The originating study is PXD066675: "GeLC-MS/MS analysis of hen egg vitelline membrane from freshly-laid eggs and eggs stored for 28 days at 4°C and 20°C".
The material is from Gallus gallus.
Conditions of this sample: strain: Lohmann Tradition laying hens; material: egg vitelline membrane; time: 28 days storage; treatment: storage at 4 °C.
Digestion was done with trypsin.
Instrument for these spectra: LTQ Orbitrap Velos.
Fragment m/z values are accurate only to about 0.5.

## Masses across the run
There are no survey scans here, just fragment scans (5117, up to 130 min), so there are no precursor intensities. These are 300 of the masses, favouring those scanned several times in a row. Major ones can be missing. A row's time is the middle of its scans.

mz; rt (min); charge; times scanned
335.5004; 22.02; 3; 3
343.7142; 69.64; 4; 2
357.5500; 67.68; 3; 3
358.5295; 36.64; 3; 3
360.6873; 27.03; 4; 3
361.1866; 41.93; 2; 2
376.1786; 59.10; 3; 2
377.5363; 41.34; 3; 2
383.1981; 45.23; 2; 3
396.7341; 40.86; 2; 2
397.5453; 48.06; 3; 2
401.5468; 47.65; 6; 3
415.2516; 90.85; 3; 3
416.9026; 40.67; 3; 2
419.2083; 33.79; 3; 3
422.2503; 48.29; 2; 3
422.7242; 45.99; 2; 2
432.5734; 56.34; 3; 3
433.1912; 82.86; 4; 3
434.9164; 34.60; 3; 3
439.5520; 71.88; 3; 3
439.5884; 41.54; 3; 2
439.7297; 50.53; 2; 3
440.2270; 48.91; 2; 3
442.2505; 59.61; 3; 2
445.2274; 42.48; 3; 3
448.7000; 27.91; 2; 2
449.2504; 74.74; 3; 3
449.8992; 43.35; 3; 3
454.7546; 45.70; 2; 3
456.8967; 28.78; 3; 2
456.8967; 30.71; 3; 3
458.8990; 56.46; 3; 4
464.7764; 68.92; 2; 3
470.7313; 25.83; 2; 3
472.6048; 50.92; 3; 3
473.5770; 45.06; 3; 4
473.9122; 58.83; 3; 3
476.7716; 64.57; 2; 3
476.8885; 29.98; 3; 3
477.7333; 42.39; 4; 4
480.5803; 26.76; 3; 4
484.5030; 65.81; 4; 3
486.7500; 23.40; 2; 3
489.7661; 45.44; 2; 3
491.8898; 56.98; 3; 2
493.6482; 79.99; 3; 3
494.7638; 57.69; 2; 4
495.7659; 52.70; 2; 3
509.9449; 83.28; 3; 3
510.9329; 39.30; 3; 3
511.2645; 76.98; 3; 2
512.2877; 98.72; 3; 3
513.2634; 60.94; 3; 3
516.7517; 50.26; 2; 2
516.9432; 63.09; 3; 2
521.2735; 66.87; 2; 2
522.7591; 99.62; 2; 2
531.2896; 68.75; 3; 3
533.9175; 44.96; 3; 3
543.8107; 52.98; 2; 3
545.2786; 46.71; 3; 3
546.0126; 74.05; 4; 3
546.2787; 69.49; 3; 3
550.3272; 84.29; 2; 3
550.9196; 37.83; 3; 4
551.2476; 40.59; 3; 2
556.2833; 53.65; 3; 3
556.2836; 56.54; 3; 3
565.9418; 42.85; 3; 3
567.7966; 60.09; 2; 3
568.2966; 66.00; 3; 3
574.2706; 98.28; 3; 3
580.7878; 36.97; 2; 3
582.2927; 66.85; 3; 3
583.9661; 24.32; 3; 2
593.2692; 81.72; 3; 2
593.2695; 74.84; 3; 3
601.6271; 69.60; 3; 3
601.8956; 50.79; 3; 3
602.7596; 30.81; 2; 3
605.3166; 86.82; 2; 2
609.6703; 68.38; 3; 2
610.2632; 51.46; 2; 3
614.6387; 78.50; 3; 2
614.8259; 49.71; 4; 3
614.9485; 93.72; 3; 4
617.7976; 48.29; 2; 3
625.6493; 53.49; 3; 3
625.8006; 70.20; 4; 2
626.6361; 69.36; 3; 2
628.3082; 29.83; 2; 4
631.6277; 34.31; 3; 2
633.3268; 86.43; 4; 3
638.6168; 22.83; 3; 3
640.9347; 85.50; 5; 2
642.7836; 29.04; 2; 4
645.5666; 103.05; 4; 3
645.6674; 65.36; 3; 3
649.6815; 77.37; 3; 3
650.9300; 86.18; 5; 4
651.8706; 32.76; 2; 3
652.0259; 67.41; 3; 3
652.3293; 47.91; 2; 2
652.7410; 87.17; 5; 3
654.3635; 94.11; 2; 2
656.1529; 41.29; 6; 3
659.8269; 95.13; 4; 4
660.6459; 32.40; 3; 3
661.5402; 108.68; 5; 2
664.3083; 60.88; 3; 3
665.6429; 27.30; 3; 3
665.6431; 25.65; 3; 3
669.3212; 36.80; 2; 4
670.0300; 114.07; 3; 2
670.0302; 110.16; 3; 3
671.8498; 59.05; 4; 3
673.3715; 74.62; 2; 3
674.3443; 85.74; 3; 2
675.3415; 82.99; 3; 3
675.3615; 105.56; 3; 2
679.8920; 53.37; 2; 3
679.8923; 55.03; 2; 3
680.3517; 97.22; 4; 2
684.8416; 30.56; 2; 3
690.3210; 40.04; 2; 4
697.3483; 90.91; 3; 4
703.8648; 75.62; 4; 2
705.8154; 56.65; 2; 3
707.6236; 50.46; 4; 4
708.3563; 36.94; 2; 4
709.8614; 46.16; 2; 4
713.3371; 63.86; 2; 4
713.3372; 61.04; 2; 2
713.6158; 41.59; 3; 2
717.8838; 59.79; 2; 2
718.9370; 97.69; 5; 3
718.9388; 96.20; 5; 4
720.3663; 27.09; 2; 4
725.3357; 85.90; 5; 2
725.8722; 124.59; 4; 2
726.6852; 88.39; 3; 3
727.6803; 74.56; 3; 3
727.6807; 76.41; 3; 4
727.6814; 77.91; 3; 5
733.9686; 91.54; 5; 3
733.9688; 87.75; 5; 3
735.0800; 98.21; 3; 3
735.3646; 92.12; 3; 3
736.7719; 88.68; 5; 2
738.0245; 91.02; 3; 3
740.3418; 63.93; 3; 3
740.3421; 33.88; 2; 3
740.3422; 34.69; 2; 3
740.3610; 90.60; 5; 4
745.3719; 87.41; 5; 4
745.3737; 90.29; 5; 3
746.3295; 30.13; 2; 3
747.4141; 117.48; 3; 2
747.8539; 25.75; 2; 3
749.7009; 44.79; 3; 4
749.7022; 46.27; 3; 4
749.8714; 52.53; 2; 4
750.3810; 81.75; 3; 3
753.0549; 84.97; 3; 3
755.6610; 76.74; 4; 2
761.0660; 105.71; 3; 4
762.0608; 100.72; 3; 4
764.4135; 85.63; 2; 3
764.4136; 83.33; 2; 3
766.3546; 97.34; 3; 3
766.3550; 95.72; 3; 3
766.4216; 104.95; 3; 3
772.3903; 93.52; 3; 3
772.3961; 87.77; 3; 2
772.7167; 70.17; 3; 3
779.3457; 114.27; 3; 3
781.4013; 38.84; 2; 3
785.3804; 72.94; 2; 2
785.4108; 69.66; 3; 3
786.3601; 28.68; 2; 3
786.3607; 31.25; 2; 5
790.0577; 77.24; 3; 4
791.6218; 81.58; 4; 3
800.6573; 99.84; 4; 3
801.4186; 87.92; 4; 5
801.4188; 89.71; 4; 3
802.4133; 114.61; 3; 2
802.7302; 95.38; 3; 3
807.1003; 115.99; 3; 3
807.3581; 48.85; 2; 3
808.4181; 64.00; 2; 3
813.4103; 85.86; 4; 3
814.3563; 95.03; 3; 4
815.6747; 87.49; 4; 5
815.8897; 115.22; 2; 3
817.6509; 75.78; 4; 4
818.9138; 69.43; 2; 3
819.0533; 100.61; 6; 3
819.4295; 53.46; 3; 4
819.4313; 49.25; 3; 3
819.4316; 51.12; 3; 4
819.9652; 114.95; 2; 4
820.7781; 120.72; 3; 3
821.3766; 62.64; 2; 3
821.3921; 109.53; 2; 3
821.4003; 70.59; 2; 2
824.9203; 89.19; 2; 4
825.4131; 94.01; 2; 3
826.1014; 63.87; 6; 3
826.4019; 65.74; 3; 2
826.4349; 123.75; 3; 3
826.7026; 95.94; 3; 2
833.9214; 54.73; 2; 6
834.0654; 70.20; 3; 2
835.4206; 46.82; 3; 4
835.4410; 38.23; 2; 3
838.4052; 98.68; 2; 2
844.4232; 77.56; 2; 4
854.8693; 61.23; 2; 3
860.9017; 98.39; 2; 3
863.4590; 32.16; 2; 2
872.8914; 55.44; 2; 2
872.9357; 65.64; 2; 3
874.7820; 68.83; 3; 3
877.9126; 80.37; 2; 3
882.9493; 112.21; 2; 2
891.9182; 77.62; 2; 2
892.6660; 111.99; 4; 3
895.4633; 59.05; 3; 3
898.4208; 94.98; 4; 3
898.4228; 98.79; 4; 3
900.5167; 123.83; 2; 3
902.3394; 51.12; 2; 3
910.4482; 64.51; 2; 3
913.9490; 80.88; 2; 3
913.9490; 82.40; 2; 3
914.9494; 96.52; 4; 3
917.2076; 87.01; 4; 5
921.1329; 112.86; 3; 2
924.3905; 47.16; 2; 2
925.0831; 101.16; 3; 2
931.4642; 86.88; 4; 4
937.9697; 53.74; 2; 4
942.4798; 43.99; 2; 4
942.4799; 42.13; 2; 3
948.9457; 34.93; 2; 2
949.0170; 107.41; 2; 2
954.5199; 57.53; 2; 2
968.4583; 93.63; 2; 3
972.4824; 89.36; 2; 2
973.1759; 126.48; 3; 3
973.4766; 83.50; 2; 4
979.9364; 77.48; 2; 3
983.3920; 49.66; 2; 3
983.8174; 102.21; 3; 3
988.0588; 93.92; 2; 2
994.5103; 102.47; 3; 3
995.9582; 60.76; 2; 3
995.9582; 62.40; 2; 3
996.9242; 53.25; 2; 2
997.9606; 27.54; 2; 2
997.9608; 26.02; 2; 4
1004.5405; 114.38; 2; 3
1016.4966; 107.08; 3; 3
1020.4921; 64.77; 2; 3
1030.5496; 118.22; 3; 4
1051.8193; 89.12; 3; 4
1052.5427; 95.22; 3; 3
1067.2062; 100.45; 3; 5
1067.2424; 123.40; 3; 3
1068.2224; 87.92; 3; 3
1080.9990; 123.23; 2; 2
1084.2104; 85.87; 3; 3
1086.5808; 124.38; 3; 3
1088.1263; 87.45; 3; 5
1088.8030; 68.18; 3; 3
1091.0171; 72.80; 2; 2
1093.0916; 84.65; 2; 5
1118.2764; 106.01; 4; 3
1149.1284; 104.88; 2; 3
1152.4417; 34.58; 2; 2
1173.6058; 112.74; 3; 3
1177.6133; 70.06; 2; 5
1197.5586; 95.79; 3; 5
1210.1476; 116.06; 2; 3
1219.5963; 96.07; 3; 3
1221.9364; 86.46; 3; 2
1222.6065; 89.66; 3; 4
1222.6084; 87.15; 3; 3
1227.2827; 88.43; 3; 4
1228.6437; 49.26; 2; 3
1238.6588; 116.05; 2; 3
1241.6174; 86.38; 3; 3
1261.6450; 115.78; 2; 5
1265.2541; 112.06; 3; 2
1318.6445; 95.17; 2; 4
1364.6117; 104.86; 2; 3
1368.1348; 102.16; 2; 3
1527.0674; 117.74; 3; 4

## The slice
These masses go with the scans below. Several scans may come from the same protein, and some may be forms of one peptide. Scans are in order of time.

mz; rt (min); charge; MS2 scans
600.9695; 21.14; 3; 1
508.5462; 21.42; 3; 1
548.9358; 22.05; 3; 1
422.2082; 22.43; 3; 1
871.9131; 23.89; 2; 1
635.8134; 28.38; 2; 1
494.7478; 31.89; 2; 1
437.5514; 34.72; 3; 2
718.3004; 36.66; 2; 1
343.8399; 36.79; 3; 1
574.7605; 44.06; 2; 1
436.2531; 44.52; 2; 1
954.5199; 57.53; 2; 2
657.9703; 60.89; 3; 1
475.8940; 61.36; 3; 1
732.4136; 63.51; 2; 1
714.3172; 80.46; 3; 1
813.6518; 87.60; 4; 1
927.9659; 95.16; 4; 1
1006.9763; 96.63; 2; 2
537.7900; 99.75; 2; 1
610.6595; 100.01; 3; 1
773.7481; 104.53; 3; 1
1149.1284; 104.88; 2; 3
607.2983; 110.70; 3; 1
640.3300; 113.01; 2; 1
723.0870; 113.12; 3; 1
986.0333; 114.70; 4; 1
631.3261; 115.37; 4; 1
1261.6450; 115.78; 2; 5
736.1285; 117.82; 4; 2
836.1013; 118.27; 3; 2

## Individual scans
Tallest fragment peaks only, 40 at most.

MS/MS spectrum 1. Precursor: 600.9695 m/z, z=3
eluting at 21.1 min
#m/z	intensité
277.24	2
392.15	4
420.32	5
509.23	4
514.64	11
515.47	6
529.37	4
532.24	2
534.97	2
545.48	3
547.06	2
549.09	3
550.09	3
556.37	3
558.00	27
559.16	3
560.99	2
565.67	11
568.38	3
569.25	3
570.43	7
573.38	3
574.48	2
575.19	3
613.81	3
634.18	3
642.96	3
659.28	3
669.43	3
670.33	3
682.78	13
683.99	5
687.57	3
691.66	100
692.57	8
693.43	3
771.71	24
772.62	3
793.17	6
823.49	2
Candidates:
1. AGMC(+57.02)PAVGSSPTRPTRR - probable
Source protein: WAP four-disulfide core domain 2 (WFDC2, A0A8V0YTD7)
Matched peaks: 420.32 is b4, 514.64 is y14+++, 558.00 is y10++, 642.96 is y12++, 669.43 is b7-H2O, 682.78 is y13-H2O++, 687.57 is b7, 691.66 is y13++, 771.71 is y14++

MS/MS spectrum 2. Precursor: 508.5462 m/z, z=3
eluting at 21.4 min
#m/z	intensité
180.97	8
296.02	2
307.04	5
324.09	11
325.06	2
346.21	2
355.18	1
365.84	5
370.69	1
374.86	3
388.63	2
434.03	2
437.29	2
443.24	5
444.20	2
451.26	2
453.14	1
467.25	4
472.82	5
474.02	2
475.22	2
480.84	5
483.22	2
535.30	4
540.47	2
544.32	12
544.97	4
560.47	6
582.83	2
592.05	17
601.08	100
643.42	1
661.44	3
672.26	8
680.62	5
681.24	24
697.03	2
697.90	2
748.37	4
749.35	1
Candidates:
1. YC(+57.02)LSDHSC(+57.02)PGAEK - confident
Source protein: WAP four-disulfide core domain 2 (WFDC2, A0A8V0YTD7)
Matched peaks: 324.09 is b2, 365.84 is y7-H2O++, 374.86 is y7++, 443.24 is y8++, 483.22 is y5-H2O, 535.30 is y10-H2O++, 544.32 is y10++, 592.05 is y11-H2O++, 601.08 is y11++, 661.44 is y6, 672.26 is y12-NH3++ or y12-H2O++, 681.24 is y12++, 748.37 is y7, 749.35 is y7 13C

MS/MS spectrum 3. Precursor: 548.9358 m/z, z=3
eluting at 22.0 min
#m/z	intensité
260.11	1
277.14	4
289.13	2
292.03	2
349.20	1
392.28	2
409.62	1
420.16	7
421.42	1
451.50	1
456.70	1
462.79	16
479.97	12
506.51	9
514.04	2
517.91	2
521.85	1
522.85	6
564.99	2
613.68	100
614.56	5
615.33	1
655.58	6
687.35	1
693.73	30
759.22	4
Relative to scan 1, the neutral mass is about 156.10 Da lighter. Shared peaks include scan 1's b4. Moved by the same mass, divided by the ion's charge: scan 1's y10++ to 479.97 (y9++ here), y12++ to 564.99 (y11++ here), y13++ to 613.68 (y12++ here), y14++ to 693.73 (y13++ here), y14+++ to 462.79 (y13+++ here).
Candidates:
1. AGMC(+57.02)PAVGSSPTRPTR - probable
Source protein: WAP four-disulfide core domain 2 (WFDC2, A0A8V0YTD7)
Matched peaks: 420.16 is b4, 462.79 is y13+++, 479.97 is y9++, 506.51 is y14+++, 564.99 is y11++, 613.68 is y12++, 693.73 is y13++, 759.22 is y14++

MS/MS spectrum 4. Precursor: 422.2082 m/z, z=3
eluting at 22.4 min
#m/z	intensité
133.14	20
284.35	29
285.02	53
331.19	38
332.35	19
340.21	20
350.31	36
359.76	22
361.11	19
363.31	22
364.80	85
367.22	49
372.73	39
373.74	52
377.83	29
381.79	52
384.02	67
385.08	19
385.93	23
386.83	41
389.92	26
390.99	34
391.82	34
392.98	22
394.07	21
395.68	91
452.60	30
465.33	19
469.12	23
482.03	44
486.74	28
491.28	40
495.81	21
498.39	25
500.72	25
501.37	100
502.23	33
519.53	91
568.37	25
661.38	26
Candidates:
1. FHVTTC(+57.02)GTSVR - confident
Source protein: Long intergenic non-protein coding RNA 954 (LINC00954, A0A8V0XAA5)
Matched peaks: 285.02 is b2, 340.21 is y6++, 361.11 is y3, 373.74 is b6++, 384.02 is b3, 385.08 is b3 13C, 390.99 is y7++, 452.60 is b8++

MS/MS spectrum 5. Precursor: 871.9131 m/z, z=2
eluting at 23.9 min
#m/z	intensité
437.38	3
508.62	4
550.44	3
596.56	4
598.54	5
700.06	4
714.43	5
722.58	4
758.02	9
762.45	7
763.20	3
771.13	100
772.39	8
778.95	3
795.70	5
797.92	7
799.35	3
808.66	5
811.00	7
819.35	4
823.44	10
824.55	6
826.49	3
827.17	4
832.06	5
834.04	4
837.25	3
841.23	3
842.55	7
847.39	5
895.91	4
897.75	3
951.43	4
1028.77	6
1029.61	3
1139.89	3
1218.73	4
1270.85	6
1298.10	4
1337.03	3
Candidates:
1. SDNRNQGYQATAYVR - confident
Source protein: Vitellogenin-1 (VTG1, P87498)
Matched peaks: 437.38 is y3, 508.62 is y4, 771.13 is y13++, 772.39 is b7, 808.66 is y7, 1028.77 is y9, 1029.61 is y9 13C, 1218.73 is b11-NH3, 1270.85 is y11

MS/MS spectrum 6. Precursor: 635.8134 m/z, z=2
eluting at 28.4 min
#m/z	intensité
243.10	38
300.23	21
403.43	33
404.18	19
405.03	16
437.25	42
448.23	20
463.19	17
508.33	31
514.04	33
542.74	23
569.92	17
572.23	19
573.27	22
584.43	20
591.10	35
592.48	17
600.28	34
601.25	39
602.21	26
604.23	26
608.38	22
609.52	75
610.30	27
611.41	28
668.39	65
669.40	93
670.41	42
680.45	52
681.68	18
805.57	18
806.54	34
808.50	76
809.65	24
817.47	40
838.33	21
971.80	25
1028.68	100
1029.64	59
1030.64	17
Relative to scan 5, the neutral mass is about 472.20 Da lighter. The peaks in common include that scan's y3, y4, y7 and y9. Shifted by that mass: scan 5's b7 to 300.23 (b3 here).
Candidates:
1. NQGYQATAYVR - confident
Source protein: Vitellogenin-1 (VTG1, P87498)
Matched peaks: 243.10 is b2, 300.23 is b3, 437.25 is y3, 463.19 is b4, 508.33 is y4, 569.92 is y10-H2O++, 573.27 is b5-H2O, 609.52 is y5, 680.45 is y6, 808.50 is y7, 809.65 is y7 13C, 971.80 is y8, 1028.68 is y9, 1029.64 is y9 13C

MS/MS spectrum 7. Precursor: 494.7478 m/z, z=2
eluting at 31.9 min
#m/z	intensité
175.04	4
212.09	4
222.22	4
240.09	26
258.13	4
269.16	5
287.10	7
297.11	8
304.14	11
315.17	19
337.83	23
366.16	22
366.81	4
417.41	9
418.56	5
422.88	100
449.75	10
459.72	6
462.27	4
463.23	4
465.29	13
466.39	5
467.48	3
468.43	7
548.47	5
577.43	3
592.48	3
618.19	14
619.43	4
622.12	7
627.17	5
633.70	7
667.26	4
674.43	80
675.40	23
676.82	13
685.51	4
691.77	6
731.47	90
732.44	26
Candidates:
1. GSLGPC(+57.02)LER - confident
Source protein: WAP four-disulfide core domain 2 (WFDC2, A0A8V0YTD7)
Matched peaks: 175.04 is y1, 240.09 is b3-H2O, 258.13 is b3, 297.11 is b4-H2O, 304.14 is y2, 315.17 is b4, 337.83 is y5++, 366.16 is y6++, 417.41 is y3, 422.88 is y7++, 577.43 is y4, 667.26 is b7-H2O, 674.43 is y5, 675.40 is y5 13C, 685.51 is b7, 731.47 is y6, 732.44 is y6 13C

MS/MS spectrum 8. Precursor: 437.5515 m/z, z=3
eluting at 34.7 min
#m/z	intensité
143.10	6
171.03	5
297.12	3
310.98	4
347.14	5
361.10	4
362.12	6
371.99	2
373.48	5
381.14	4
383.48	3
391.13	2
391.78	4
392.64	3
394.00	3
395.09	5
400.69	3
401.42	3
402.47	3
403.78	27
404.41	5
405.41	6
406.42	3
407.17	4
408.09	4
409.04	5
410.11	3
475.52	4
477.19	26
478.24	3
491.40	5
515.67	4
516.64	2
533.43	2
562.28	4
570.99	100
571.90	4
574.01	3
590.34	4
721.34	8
Candidates:
1. GIC(+57.02)KDFLDSKQ - confident
Source protein: Cochlin (COCH, O42163)
Matched peaks: 143.10 is a2, 171.03 is b2, 362.12 is y3, 477.19 is y4, 478.24 is y4 13C, 570.99 is y9++, 590.34 is y5, 721.34 is b6

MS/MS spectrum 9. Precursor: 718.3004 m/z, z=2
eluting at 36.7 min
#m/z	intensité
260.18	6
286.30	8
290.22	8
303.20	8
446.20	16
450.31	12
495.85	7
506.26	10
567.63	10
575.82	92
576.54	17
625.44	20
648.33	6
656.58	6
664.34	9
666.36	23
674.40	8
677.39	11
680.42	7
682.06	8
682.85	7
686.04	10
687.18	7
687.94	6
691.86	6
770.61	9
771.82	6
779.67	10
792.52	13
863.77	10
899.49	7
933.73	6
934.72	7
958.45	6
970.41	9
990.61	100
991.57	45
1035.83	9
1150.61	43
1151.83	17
Candidates:
1. DAVC(+57.02)PNLC(+57.02)TDDR - confident
Source protein: WAP four-disulfide core domain 2 (WFDC2, A0A8V0YTD7)
Matched peaks: 286.30 is b3, 290.22 is y2, 446.20 is b4, 495.85 is y8++, 506.26 is y4, 575.82 is y9++, 625.44 is y10++, 648.33 is y5-H2O, 666.36 is y5, 770.61 is b7, 779.67 is y6, 990.61 is y8, 991.57 is y8 13C, 1150.61 is y9

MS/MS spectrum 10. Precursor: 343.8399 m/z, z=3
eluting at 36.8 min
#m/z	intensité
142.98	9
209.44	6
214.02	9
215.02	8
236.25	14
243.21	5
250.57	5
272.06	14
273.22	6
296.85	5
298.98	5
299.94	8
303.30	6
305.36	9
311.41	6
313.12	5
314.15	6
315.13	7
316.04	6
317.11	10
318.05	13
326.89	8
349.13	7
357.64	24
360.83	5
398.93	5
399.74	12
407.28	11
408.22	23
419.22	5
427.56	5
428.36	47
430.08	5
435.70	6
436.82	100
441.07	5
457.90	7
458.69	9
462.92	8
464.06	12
Candidates: no confident match

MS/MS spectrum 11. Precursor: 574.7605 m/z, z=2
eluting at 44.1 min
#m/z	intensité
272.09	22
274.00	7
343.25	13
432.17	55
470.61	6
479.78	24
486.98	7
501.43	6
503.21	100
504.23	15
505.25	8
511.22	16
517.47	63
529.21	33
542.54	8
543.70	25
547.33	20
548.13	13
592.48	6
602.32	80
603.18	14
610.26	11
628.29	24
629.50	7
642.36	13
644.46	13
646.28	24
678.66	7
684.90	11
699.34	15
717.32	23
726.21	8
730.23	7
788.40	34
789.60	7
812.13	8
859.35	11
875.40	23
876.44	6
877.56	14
Candidates:
1. DGTSWVAC(+57.02)PR - confident
Source protein: Ovoinhibitor (SPINK5, P10184)
Matched peaks: 272.09 is y2, 274.00 is b3, 343.25 is b4-H2O, 432.17 is y3, 503.21 is y4, 504.23 is y4 13C, 517.47 is y9++, 529.21 is b5-H2O, 547.33 is b5, 602.32 is y5, 603.18 is y5 13C, 628.29 is b6-H2O, 646.28 is b6, 699.34 is b7-H2O, 717.32 is b7, 788.40 is y6, 789.60 is y6 13C, 859.35 is b8-H2O, 875.40 is y7, 876.44 is y7 13C

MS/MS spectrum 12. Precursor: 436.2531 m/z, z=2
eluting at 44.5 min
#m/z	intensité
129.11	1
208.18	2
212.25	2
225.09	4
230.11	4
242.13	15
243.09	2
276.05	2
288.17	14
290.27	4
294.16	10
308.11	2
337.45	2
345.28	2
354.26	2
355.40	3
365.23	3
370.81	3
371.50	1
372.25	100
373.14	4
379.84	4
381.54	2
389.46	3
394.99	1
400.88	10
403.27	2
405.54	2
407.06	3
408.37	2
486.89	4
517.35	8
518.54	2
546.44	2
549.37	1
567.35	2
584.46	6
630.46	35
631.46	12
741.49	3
Candidates:
1. LQLNN(+0.98)LR - confident
Source protein: Ig-like domain-containing protein (A0A8V0XLK0)
Matched peaks: 225.09 is b2-NH3, 242.13 is b2, 288.17 is y2, 337.45 is b3-H2O, 355.40 is b3, 379.84 is y6++, 517.35 is y4, 518.54 is y4 13C, 584.46 is b5, 630.46 is y5, 631.46 is y5 13C, 741.49 is y6-NH3

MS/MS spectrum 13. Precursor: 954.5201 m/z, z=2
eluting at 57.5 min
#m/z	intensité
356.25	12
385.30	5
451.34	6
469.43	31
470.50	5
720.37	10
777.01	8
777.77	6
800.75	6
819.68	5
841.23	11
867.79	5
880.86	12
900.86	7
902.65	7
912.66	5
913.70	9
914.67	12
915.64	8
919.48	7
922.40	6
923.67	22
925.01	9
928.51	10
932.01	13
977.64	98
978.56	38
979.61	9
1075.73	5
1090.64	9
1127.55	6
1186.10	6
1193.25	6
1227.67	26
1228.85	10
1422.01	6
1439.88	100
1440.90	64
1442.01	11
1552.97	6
Candidates:
1. LNKIPDHIPQYTAELR - confident
Source protein: Slit homolog 2 protein (SLIT2, A0A8V0Y6V4)
Matched peaks: 356.25 is b3, 451.34 is b4-H2O, 469.43 is b4, 720.37 is y12++, 777.01 is y13++, 800.75 is b7-H2O, 841.23 is y14++, 867.79 is b15++, 880.86 is y7, 913.70 is b8-H2O, 914.67 is b8-NH3, 915.64 is b8-NH3 13C, 977.64 is y8, 978.56 is y8 13C, 1090.64 is y9, 1227.67 is y10, 1228.85 is y10 13C, 1422.01 is y12-H2O, 1439.88 is y12, 1440.90 is y12 13C, 1552.97 is y13

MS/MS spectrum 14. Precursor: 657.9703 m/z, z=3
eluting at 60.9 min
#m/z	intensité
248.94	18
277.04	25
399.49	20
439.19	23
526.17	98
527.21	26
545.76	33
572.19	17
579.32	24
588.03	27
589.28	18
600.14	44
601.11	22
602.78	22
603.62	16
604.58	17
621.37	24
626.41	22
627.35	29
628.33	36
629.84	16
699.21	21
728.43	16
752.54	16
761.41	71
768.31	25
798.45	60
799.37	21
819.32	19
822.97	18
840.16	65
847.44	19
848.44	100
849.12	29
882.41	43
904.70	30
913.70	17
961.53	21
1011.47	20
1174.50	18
Candidates:
1. FEGDHIVYENEISYEK - confident
Source protein: Long intergenic non-protein coding RNA 954 (LINC00954, A0A8V0XAA5)
Matched peaks: 277.04 is b2, 439.19 is y3, 526.17 is y4, 527.21 is y4 13C, 545.76 is b9++, 588.03 is y9++, 602.78 is b10++, 621.37 is y5-H2O, 628.33 is y10-H2O++, 699.21 is b6, 768.31 is y6, 798.45 is b7, 799.37 is b7 13C, 848.44 is y14++, 849.12 is b14++, 882.41 is y7, 913.70 is b15++, 961.53 is b8, 1011.47 is y8, 1174.50 is y9

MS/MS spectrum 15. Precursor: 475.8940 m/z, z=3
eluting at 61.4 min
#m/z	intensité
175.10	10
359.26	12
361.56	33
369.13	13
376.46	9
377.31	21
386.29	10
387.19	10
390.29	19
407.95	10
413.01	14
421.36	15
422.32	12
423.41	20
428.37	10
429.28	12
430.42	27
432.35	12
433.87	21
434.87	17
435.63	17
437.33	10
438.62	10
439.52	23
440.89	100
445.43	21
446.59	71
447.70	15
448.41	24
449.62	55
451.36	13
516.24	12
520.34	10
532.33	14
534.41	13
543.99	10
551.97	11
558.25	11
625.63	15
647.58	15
Candidates:
1. ASDLFLGSM(+15.99)EPSR - confident
Source protein: OvoglobulinG2 type AA (G2, I0J172)
Matched peaks: 175.10 is y1, 359.26 is y3, 361.56 is y6++, 369.13 is b4-H2O, 387.19 is b4, 390.29 is y7++, 446.59 is y8++, 516.24 is b5-H2O, 520.34 is y9++, 534.41 is b10++ or b5

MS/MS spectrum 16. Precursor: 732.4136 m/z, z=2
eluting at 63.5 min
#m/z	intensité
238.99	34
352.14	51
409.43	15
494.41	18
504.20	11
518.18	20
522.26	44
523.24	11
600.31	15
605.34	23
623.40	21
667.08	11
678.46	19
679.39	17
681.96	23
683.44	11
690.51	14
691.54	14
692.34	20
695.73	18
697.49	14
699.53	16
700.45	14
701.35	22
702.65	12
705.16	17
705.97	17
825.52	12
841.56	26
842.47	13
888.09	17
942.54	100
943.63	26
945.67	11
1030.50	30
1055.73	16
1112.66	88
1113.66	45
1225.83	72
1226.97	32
Candidates:
1. THIGITIPIGAEGGK - confident
Source protein: Long intergenic non-protein coding RNA 954 (LINC00954, A0A8V0XAA5)
Matched peaks: 238.99 is b2, 352.14 is b3, 409.43 is b4, 494.41 is a5, 504.20 is b5-H2O, 518.18 is y6, 522.26 is b5, 523.24 is b5 13C, 605.34 is b6-H2O, 623.40 is b6, 681.96 is y14++, 841.56 is y9, 842.47 is y9 13C, 942.54 is y10, 943.63 is y10 13C, 1055.73 is y11, 1112.66 is y12, 1113.66 is y12 13C, 1225.83 is y13, 1226.97 is y13 13C

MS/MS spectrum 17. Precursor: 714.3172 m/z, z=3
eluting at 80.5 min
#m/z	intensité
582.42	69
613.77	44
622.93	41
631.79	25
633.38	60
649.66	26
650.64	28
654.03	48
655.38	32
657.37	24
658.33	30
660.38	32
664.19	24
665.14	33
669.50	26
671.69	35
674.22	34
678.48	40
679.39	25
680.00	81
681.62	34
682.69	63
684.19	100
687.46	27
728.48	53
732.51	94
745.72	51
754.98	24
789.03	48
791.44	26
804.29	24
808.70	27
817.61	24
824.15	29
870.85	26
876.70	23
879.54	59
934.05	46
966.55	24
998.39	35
Candidates:
1. KYSFEC(+57.02)TDGSSFVDEIEK - confident
Source protein: Slit homolog 2 protein (SLIT2, A0A8V0Y6V4)
Matched peaks: 613.77 is y11++, 631.79 is b11++, 633.38 is y5, 655.38 is b5, 664.19 is y12++, 732.51 is y6, 754.98 is b13++, 808.70 is y14++, 879.54 is y7, 966.55 is y8

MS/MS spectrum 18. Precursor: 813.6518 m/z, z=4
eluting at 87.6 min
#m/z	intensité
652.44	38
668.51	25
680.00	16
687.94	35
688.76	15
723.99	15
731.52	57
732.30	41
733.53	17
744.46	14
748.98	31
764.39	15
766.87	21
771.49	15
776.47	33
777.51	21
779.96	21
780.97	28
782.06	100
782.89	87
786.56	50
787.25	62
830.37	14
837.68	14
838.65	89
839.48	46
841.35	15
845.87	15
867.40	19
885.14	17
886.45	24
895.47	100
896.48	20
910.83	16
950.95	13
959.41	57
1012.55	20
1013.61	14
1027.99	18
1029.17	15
Candidates:
1. ADLHVDMGPDGNLQLLTSAC(+57.02)RPTVQAQSTR - probable
Source protein: OvoglobulinG2 type AA (G2, I0J172)
Matched peaks: 652.44 is y11++, 668.51 is b13++, 731.52 is y13++, 764.39 is b7-H2O, 838.65 is y15++, 895.47 is y16++, 959.41 is y17++

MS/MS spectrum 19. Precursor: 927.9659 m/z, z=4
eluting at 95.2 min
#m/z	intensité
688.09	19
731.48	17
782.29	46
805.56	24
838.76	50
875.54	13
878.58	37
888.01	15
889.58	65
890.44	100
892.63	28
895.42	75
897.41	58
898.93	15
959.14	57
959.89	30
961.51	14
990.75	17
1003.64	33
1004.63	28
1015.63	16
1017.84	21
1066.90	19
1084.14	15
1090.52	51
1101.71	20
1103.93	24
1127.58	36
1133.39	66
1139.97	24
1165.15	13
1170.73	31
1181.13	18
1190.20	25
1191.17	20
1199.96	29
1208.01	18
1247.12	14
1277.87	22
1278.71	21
Relative to scan 18, the neutral mass is about 457.26 Da heavier. The peaks in common include scan 18's y13++ and y17++. Moved by the same mass, divided by the ion's charge: that scan's b13++ to 897.41 (b17++ here).
Candidates:
1. ISIQADLHVDM(+15.99)GPDGNLQLLTSAC(+57.02)RPTVQAQSTR - probable
Source protein: OvoglobulinG2 type AA (G2, I0J172)
Matched peaks: 688.09 is y12++, 731.48 is y13++, 878.58 is b8, 888.01 is b17-H2O++, 890.44 is y8, 897.41 is b17++, 959.14 is y17++, 1015.63 is y18++, 1017.84 is b19++

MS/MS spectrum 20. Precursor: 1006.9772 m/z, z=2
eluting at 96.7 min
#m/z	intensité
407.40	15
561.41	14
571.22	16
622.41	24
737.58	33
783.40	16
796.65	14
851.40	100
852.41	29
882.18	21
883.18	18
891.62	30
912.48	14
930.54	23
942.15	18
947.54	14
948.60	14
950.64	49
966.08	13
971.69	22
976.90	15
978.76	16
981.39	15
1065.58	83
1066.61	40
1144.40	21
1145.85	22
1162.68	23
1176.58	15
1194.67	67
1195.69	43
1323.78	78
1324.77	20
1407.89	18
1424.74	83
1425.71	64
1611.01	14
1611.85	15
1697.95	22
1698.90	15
Candidates:
1. LTTSWTEEDVNDNTLFK - confident
Source protein: Follistatin (FST, Q90844)
Matched peaks: 407.40 is y3, 561.41 is a5, 571.22 is b5-H2O, 622.41 is y5, 737.58 is y6, 851.40 is y7, 852.41 is y7 13C, 930.54 is b8-H2O, 950.64 is y8, 1065.58 is y9, 1066.61 is y9 13C, 1162.68 is b10, 1176.58 is y10-H2O, 1194.67 is y10, 1195.69 is y10 13C, 1323.78 is y11, 1324.77 is y11 13C, 1424.74 is y12, 1425.71 is y12 13C, 1611.01 is y13, 1611.85 is y13 13C, 1697.95 is y14, 1698.90 is y14 13C

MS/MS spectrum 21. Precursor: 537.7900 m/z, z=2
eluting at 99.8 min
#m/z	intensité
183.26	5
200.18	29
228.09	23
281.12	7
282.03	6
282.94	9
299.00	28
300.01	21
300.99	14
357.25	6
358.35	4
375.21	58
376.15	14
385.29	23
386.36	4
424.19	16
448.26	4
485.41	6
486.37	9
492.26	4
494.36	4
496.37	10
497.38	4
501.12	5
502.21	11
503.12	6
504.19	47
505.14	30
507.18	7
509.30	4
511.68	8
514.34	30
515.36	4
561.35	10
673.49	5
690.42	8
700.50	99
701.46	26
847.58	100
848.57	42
Candidates:
1. NLFWEPLR - confident
Source protein: Glutathione peroxidase (GPX3, A0A8V0YPR6)
Matched peaks: 200.18 is a2, 228.09 is b2, 357.25 is b3-H2O, 375.21 is b3, 376.15 is b3 13C, 385.29 is y3, 386.36 is y3 13C, 424.19 is y6++, 496.37 is y4-H2O, 514.34 is y4, 515.36 is y4 13C, 561.35 is b4, 673.49 is b5-NH3, 690.42 is b5, 700.50 is y5, 701.46 is y5 13C, 847.58 is y6, 848.57 is y6 13C

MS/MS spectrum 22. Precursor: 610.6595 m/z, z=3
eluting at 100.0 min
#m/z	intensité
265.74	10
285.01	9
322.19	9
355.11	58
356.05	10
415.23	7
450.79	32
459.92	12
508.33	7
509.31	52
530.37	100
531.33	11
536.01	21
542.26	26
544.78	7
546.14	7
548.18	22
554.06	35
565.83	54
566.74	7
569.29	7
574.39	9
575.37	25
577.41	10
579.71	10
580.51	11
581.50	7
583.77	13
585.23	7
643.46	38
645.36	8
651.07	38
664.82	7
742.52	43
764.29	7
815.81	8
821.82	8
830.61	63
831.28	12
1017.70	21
Candidates:
1. AVPATEFVTTAVLPEER - probable
Source protein: Ig-like domain-containing protein (A0A8V0XLK0)
Matched peaks: 265.74 is y4++, 322.19 is y5++ or b4-NH3, 415.23 is y3-H2O, 508.33 is y9++, 509.31 is b10++, 530.37 is y4, 531.33 is y4 13C, 536.01 is b11-H2O++, 544.78 is b11++, 569.29 is b6, 643.46 is y5, 651.07 is b13++, 742.52 is y6, 764.29 is b15++, 830.61 is y15++, 1017.70 is b10

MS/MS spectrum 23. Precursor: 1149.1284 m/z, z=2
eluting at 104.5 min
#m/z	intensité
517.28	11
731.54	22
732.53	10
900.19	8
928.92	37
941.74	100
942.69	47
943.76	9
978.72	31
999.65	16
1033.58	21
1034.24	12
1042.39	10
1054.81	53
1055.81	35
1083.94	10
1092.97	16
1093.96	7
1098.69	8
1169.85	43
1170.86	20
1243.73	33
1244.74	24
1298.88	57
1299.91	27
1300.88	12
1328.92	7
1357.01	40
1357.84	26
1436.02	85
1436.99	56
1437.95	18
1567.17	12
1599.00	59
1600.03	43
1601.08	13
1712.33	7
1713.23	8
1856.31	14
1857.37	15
Candidates:
1. ITQVGSLYHEDLPITLSAALR - confident
Source protein: OvoglobulinG2 type AA (G2, I0J172)
Matched peaks: 517.28 is y5, 731.54 is y7, 732.53 is y7 13C, 900.19 is y16++, 928.92 is y17++, 941.74 is y9, 942.69 is y9 13C, 999.65 is b9, 1042.39 is y19++, 1054.81 is y10, 1055.81 is y10 13C, 1083.94 is y20-H2O++, 1092.97 is y20++, 1169.85 is y11, 1170.86 is y11 13C, 1243.73 is b11, 1244.74 is b11 13C, 1298.88 is y12, 1299.91 is y12 13C, 1328.92 is a12, 1357.01 is b12, 1357.84 is b12 13C, 1436.02 is y13, 1436.99 is y13 13C, 1599.00 is y14, 1600.03 is y14 13C, 1856.31 is y17, 1857.37 is y17 13C

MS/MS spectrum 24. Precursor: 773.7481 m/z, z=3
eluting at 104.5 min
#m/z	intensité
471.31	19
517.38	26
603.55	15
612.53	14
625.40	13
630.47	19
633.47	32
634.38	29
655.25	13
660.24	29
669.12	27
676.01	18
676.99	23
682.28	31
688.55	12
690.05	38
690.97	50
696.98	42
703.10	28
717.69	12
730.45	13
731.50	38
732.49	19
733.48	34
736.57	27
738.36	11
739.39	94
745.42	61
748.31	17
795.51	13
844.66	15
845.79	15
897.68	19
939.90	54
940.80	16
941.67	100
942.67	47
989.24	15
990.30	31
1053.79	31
Candidates:
1. ITQVGSLYHEDLPITLSAALR and a sodium ion in place of a proton (+21.982 Da), position not fixed by the fragments - possible
Source protein: OvoglobulinG2 type AA (G2, I0J172), if the peptide is right
Matched peaks: 471.31 is y9++ or a5, 517.38 is y5, 612.53 is y6-H2O, 630.47 is y6, 633.47 is b11++, 690.05 is b12++, 731.50 is y7, 732.49 is y7 13C, 738.36 is b13++, 844.66 is y8, 845.79 is b15++, 939.90 is y17++, 941.67 is y9, 942.67 is y9 13C, 989.24 is y18++

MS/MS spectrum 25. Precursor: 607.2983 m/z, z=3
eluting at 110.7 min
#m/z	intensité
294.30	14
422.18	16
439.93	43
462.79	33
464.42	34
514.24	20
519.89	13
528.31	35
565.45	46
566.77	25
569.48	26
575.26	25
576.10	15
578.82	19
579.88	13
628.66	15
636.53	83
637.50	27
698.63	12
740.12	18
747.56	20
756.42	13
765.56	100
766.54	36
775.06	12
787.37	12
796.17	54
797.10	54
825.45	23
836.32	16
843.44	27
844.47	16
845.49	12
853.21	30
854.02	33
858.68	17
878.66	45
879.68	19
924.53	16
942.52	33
Candidates:
1. LNNNEFSVLEATGIFK plus an aluminium ion in place of three protons (+23.958 Da), site not determined - probable
Source protein: Slit homolog 2 protein (SLIT2, A0A8V0Y6V4)
Matched peaks: 294.30 is y2, 439.93 is y8++, 462.79 is b8-H2O++, 464.42 is y4, 528.31 is b9++, 565.45 is y5, 628.66 is b11++, 636.53 is y6, 637.50 is y6 13C, 698.63 is b13-H2O++, 740.12 is y13++, 747.56 is y7-H2O, 756.42 is b6, 765.56 is y7, 766.54 is y7 13C, 825.45 is b7-H2O, 843.44 is b7, 844.47 is b7 13C, 854.02 is y15++, 878.66 is y8, 879.68 is y8 13C, 924.53 is b8-H2O, 942.52 is b8

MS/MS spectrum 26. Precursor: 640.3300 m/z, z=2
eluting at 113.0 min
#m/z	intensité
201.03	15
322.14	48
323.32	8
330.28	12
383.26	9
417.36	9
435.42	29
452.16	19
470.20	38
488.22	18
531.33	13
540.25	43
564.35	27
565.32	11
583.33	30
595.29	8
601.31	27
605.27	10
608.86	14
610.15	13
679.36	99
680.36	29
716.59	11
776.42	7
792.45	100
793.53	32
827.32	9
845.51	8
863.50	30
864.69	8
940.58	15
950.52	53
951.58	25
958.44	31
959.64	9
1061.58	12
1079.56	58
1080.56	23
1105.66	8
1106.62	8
Candidates:
1. SIESALDELFR - confident
Source protein: Agrin (AGRN, P31696)
Matched peaks: 201.03 is b2, 322.14 is y2, 330.28 is b3, 417.36 is b4 or y3-H2O, 435.42 is y3, 470.20 is b5-H2O, 488.22 is b5, 531.33 is y9-H2O++, 540.25 is y9++, 564.35 is y4, 565.32 is y4 13C, 583.33 is b6-H2O, 601.31 is b6, 679.36 is y5, 680.36 is y5 13C, 792.45 is y6, 793.53 is y6 13C, 827.32 is b8-H2O, 845.51 is y7-H2O or b8, 863.50 is y7, 864.69 is y7 13C, 940.58 is b9-H2O, 950.52 is y8, 951.58 is y8 13C, 958.44 is b9, 959.64 is b9 13C, 1061.58 is y9-H2O, 1079.56 is y9, 1080.56 is y9 13C, 1105.66 is b10

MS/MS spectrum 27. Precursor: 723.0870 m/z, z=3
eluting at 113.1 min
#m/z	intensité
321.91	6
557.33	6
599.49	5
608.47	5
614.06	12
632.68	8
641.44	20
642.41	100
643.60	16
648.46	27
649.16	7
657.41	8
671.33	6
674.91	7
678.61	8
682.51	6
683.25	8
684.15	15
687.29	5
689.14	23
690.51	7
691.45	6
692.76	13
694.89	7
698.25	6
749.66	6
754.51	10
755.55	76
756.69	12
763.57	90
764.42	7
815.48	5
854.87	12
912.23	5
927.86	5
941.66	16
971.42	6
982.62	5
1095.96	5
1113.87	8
Candidates:
1. ITSVKVADLWLSVIPEAGLR - probable
Source protein: OvoglobulinG2 type AA (G2, I0J172)
Matched peaks: 321.91 is y6++, 557.33 is b10++, 614.06 is b11++, 642.41 is y6, 643.60 is y6 13C, 648.46 is b12-H2O++, 657.41 is b12++, 682.51 is b7-NH3, 754.51 is b14-H2O++, 755.55 is y7, 756.69 is y7 13C, 763.57 is b14++, 912.23 is b17++, 941.66 is y9, 1113.87 is b10

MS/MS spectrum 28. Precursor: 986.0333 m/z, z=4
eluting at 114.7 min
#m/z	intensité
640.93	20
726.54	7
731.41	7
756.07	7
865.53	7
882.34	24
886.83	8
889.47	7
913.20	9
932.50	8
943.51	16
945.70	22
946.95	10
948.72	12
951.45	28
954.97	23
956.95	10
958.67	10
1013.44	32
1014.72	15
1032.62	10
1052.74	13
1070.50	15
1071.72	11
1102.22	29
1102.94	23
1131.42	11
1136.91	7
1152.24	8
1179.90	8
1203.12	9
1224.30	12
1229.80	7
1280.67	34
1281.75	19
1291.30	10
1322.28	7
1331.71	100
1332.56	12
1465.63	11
Candidates:
1. SIDTVIKVPGVTLYYQGLRVPFTLPLGPSSSSYETR - possible
Source protein: a variant or close relative of Vitellogenin-1 (VTG1, P87498), if the peptide is right
Matched peaks: 640.93 is y12++, 889.47 is b16++, 1013.44 is y9, 1052.74 is b19++, 1070.50 is y10, 1102.22 is b20++, 1179.90 is b33+++, 1224.30 is b22++, 1280.67 is y12, 1281.75 is y12 13C, 1322.28 is b24-H2O++, 1331.71 is b24++

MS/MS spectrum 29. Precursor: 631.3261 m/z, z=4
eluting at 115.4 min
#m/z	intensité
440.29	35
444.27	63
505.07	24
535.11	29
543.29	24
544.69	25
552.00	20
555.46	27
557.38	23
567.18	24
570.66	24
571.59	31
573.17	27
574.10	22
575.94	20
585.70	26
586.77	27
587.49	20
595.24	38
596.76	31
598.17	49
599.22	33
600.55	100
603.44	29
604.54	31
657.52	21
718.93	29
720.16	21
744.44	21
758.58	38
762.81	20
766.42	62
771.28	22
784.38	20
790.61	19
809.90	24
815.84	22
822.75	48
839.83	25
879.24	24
Candidates:
1. M(+15.99)M(+15.99)ISTAVIEDAELSLAASNVGLVR - probable
Source protein: OvoglobulinG2 type AA (G2, I0J172)
Matched peaks: 444.27 is y4, 543.29 is y5, 600.55 is y12++, 657.52 is y6, 718.93 is b13++, 744.44 is y7, 766.42 is b7, 822.75 is y16++, 879.24 is y17++ or b8

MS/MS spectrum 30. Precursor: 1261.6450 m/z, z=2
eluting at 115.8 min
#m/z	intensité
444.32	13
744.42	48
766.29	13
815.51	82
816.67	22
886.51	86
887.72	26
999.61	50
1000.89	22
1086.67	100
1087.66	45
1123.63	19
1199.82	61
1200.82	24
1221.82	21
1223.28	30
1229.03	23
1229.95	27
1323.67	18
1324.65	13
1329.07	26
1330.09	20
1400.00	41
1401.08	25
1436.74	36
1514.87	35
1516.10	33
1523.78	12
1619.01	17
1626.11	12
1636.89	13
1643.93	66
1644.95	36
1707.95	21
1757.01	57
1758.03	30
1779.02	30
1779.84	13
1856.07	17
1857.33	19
Same neutral mass as scan 29, in a different charge state and at about the same time. Shared peaks include that scan's b7, y4 and y7.
Candidates:
1. M(+15.99)M(+15.99)ISTAVIEDAELSLAASNVGLVR - confident
Source protein: OvoglobulinG2 type AA (G2, I0J172)
Matched peaks: 444.32 is y4, 744.42 is y7, 766.29 is b7, 815.51 is y8, 816.67 is y8 13C, 886.51 is y9, 999.61 is y10, 1086.67 is y11, 1087.66 is y11 13C, 1123.63 is b10, 1199.82 is y12, 1200.82 is y12 13C, 1323.67 is b12, 1324.65 is b12 13C, 1400.00 is y14, 1401.08 is y14 13C, 1436.74 is b13, 1514.87 is y15, 1523.78 is b14, 1636.89 is b15, 1643.93 is y16, 1644.95 is y16 13C, 1707.95 is b16, 1757.01 is y17, 1758.03 is y17 13C, 1779.02 is b17, 1779.84 is b17 13C, 1856.07 is y18

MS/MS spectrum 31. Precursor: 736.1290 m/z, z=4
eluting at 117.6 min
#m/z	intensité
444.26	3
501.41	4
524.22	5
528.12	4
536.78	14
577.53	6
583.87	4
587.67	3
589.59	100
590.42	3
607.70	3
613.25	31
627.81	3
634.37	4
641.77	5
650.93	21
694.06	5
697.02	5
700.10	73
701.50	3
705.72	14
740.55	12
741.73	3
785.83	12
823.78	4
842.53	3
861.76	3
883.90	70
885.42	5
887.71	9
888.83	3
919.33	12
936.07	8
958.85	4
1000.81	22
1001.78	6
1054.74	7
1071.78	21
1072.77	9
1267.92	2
Candidates:
1. AALLEELFLAPVC(+57.02)QQVPAWM(+57.02)DDVLR - unlikely
2. AALLEELFLAPVC(+57.02)QQVPAWMD(+57.02)DVLR - unlikely
3. AALLEELFLAPVC(+57.02)QQVPAWMDD(+57.02)VLR - unlikely
Positional isomers that this scan does not fully resolve.
Source protein: OvoglobulinG2 type AA (G2, I0J172), if the peptide is right
Matched peaks, taking the likeliest candidate: 536.78 is b10++, 694.06 is y11++, 705.72 is b13-H2O++, 740.55 is b7, 741.73 is b7 13C, 842.53 is b15++, 887.71 is b8 or y14++, 936.07 is y15++, 1000.81 is b9, 1001.78 is b9 13C, 1071.78 is b10, 1072.77 is b10 13C, 1267.92 is b12

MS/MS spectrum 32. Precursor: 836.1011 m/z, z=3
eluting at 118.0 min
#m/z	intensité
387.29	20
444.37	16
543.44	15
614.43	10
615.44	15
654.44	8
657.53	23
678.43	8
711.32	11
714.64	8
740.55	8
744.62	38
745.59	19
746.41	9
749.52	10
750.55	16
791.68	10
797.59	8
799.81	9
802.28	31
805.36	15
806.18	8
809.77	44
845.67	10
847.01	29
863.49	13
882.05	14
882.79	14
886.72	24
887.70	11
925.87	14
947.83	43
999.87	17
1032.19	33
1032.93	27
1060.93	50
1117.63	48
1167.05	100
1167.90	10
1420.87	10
Candidates:
1. MM(+15.99)ISTAVIEDAELSLAASNVGLVR - possible
2. M(+15.99)MISTAVIEDAELSLAASNVGLVR - possible
Positional isomers that this scan does not fully resolve.
Source protein: OvoglobulinG2 type AA (G2, I0J172)
Matched peaks, taking the likeliest candidate: 387.29 is y3, 444.37 is y4, 543.44 is y5, 654.44 is b12++, 657.53 is y6, 711.32 is b13++, 744.62 is y7, 745.59 is y7 13C, 750.55 is b7, 797.59 is y8-H2O, 802.28 is b15-H2O++, 845.67 is b8-H2O, 863.49 is b8, 882.05 is b17++, 886.72 is y9, 887.70 is y9 13C, 925.87 is b18++, 999.87 is y10, 1032.19 is b20++, 1060.93 is b21++, 1167.05 is b23++, 1420.87 is b13

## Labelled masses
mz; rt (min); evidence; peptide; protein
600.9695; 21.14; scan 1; AGMC(+57.02)PAVGSSPTRPTRR; WFDC2
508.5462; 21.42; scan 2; YC(+57.02)LSDHSC(+57.02)PGAEK; WFDC2
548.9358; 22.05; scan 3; AGMC(+57.02)PAVGSSPTRPTR; WFDC2
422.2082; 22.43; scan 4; FHVTTC(+57.02)GTSVR; Long intergenic non-protein coding RNA 954 (A0A8V0XAA5)
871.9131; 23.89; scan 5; SDNRNQGYQATAYVR; VTG1
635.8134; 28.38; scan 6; NQGYQATAYVR; VTG1
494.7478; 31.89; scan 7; GSLGPC(+57.02)LER; WFDC2
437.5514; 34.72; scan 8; GIC(+57.02)KDFLDSKQ; COCH
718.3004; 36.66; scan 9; DAVC(+57.02)PNLC(+57.02)TDDR; WFDC2
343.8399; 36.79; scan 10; unknown; -
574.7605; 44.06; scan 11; DGTSWVAC(+57.02)PR; SPINK5
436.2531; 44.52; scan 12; LQLNN(+0.98)LR; Ig-like domain-containing protein (A0A8V0XLK0)
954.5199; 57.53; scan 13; LNKIPDHIPQYTAELR; SLIT2
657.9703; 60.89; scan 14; FEGDHIVYENEISYEK; Long intergenic non-protein coding RNA 954 (A0A8V0XAA5)
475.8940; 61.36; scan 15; ASDLFLGSM(+15.99)EPSR; OvoglobulinG2 type AA (I0J172)
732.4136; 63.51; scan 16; THIGITIPIGAEGGK; Long intergenic non-protein coding RNA 954 (A0A8V0XAA5)
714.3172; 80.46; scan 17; KYSFEC(+57.02)TDGSSFVDEIEK; SLIT2
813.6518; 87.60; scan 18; ADLHVDMGPDGNLQLLTSAC(+57.02)RPTVQAQSTR; OvoglobulinG2 type AA (I0J172)
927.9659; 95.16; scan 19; ISIQADLHVDM(+15.99)GPDGNLQLLTSAC(+57.02)RPTVQAQSTR; OvoglobulinG2 type AA (I0J172)
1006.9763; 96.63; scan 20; LTTSWTEEDVNDNTLFK; FST
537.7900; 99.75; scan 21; NLFWEPLR; GPX3
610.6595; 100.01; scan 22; AVPATEFVTTAVLPEER; Ig-like domain-containing protein (A0A8V0XLK0)
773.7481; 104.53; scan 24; ITQVGSLYHEDLPITLSAALR plus a sodium ion in place of a proton (+21.982 Da), site not determined (only a guess); OvoglobulinG2 type AA (I0J172), if the peptide is right
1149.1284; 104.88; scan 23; ITQVGSLYHEDLPITLSAALR; OvoglobulinG2 type AA (I0J172)
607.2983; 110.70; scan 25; LNNNEFSVLEATGIFK with an aluminium ion in place of three protons (+23.958 Da); the site is not settled; SLIT2
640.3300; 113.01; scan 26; SIESALDELFR; AGRN
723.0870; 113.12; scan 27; ITSVKVADLWLSVIPEAGLR; OvoglobulinG2 type AA (I0J172)
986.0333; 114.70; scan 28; SIDTVIKVPGVTLYYQGLRVPFTLPLGPSSSSYETR (uncertain); a variant or close relative of VTG1, if the peptide is right
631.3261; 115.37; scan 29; M(+15.99)M(+15.99)ISTAVIEDAELSLAASNVGLVR; OvoglobulinG2 type AA (I0J172)
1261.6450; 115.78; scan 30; M(+15.99)M(+15.99)ISTAVIEDAELSLAASNVGLVR; OvoglobulinG2 type AA (I0J172)
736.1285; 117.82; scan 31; AALLEELFLAPVC(+57.02)QQVPAWM(+57.02)DDVLR (only a guess); OvoglobulinG2 type AA (I0J172), if the peptide is right
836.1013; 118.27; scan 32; MM(+15.99)ISTAVIEDAELSLAASNVGLVR (site uncertain); OvoglobulinG2 type AA (I0J172)

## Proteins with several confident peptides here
- Scans 1, 2, 3, 7 and 9: 5 peptides of WAP four-disulfide core domain 2 (WFDC2, A0A8V0YTD7). These scans cover residues 59-88, 153-164 and 198-206 of its 282 residues.
- Scans 4, 14 and 16: 3 peptides of Long intergenic non-protein coding RNA 954 (LINC00954, A0A8V0XAA5). These scans cover residues 318-332 and 648-674 of its 911 residues.
- Scans 5 and 6: 2 peptides of Vitellogenin-1 (VTG1, P87498). These scans cover residues 1451-1465 of its 1912 residues. Scan 28 may belong here too.
- Scans 12 and 22: 2 peptides of Ig-like domain-containing protein (A0A8V0XLK0). These scans cover residues 100-106 and 497-513 of its 568 residues.
- Scans 13, 17 and 25: 3 peptides of Slit homolog 2 protein (SLIT2, A0A8V0Y6V4). These scans cover residues 519-550 and 1505-1522 of its 1533 residues.
- Scans 15, 18, 19, 23, 27, 29, 30 and 32: 6 peptides of OvoglobulinG2 type AA (G2, I0J172). These scans cover residues 52-64, 67-86, 107-140, 281-301 and 353-376 of its 439 residues. Scans 24 and 31 may belong here too.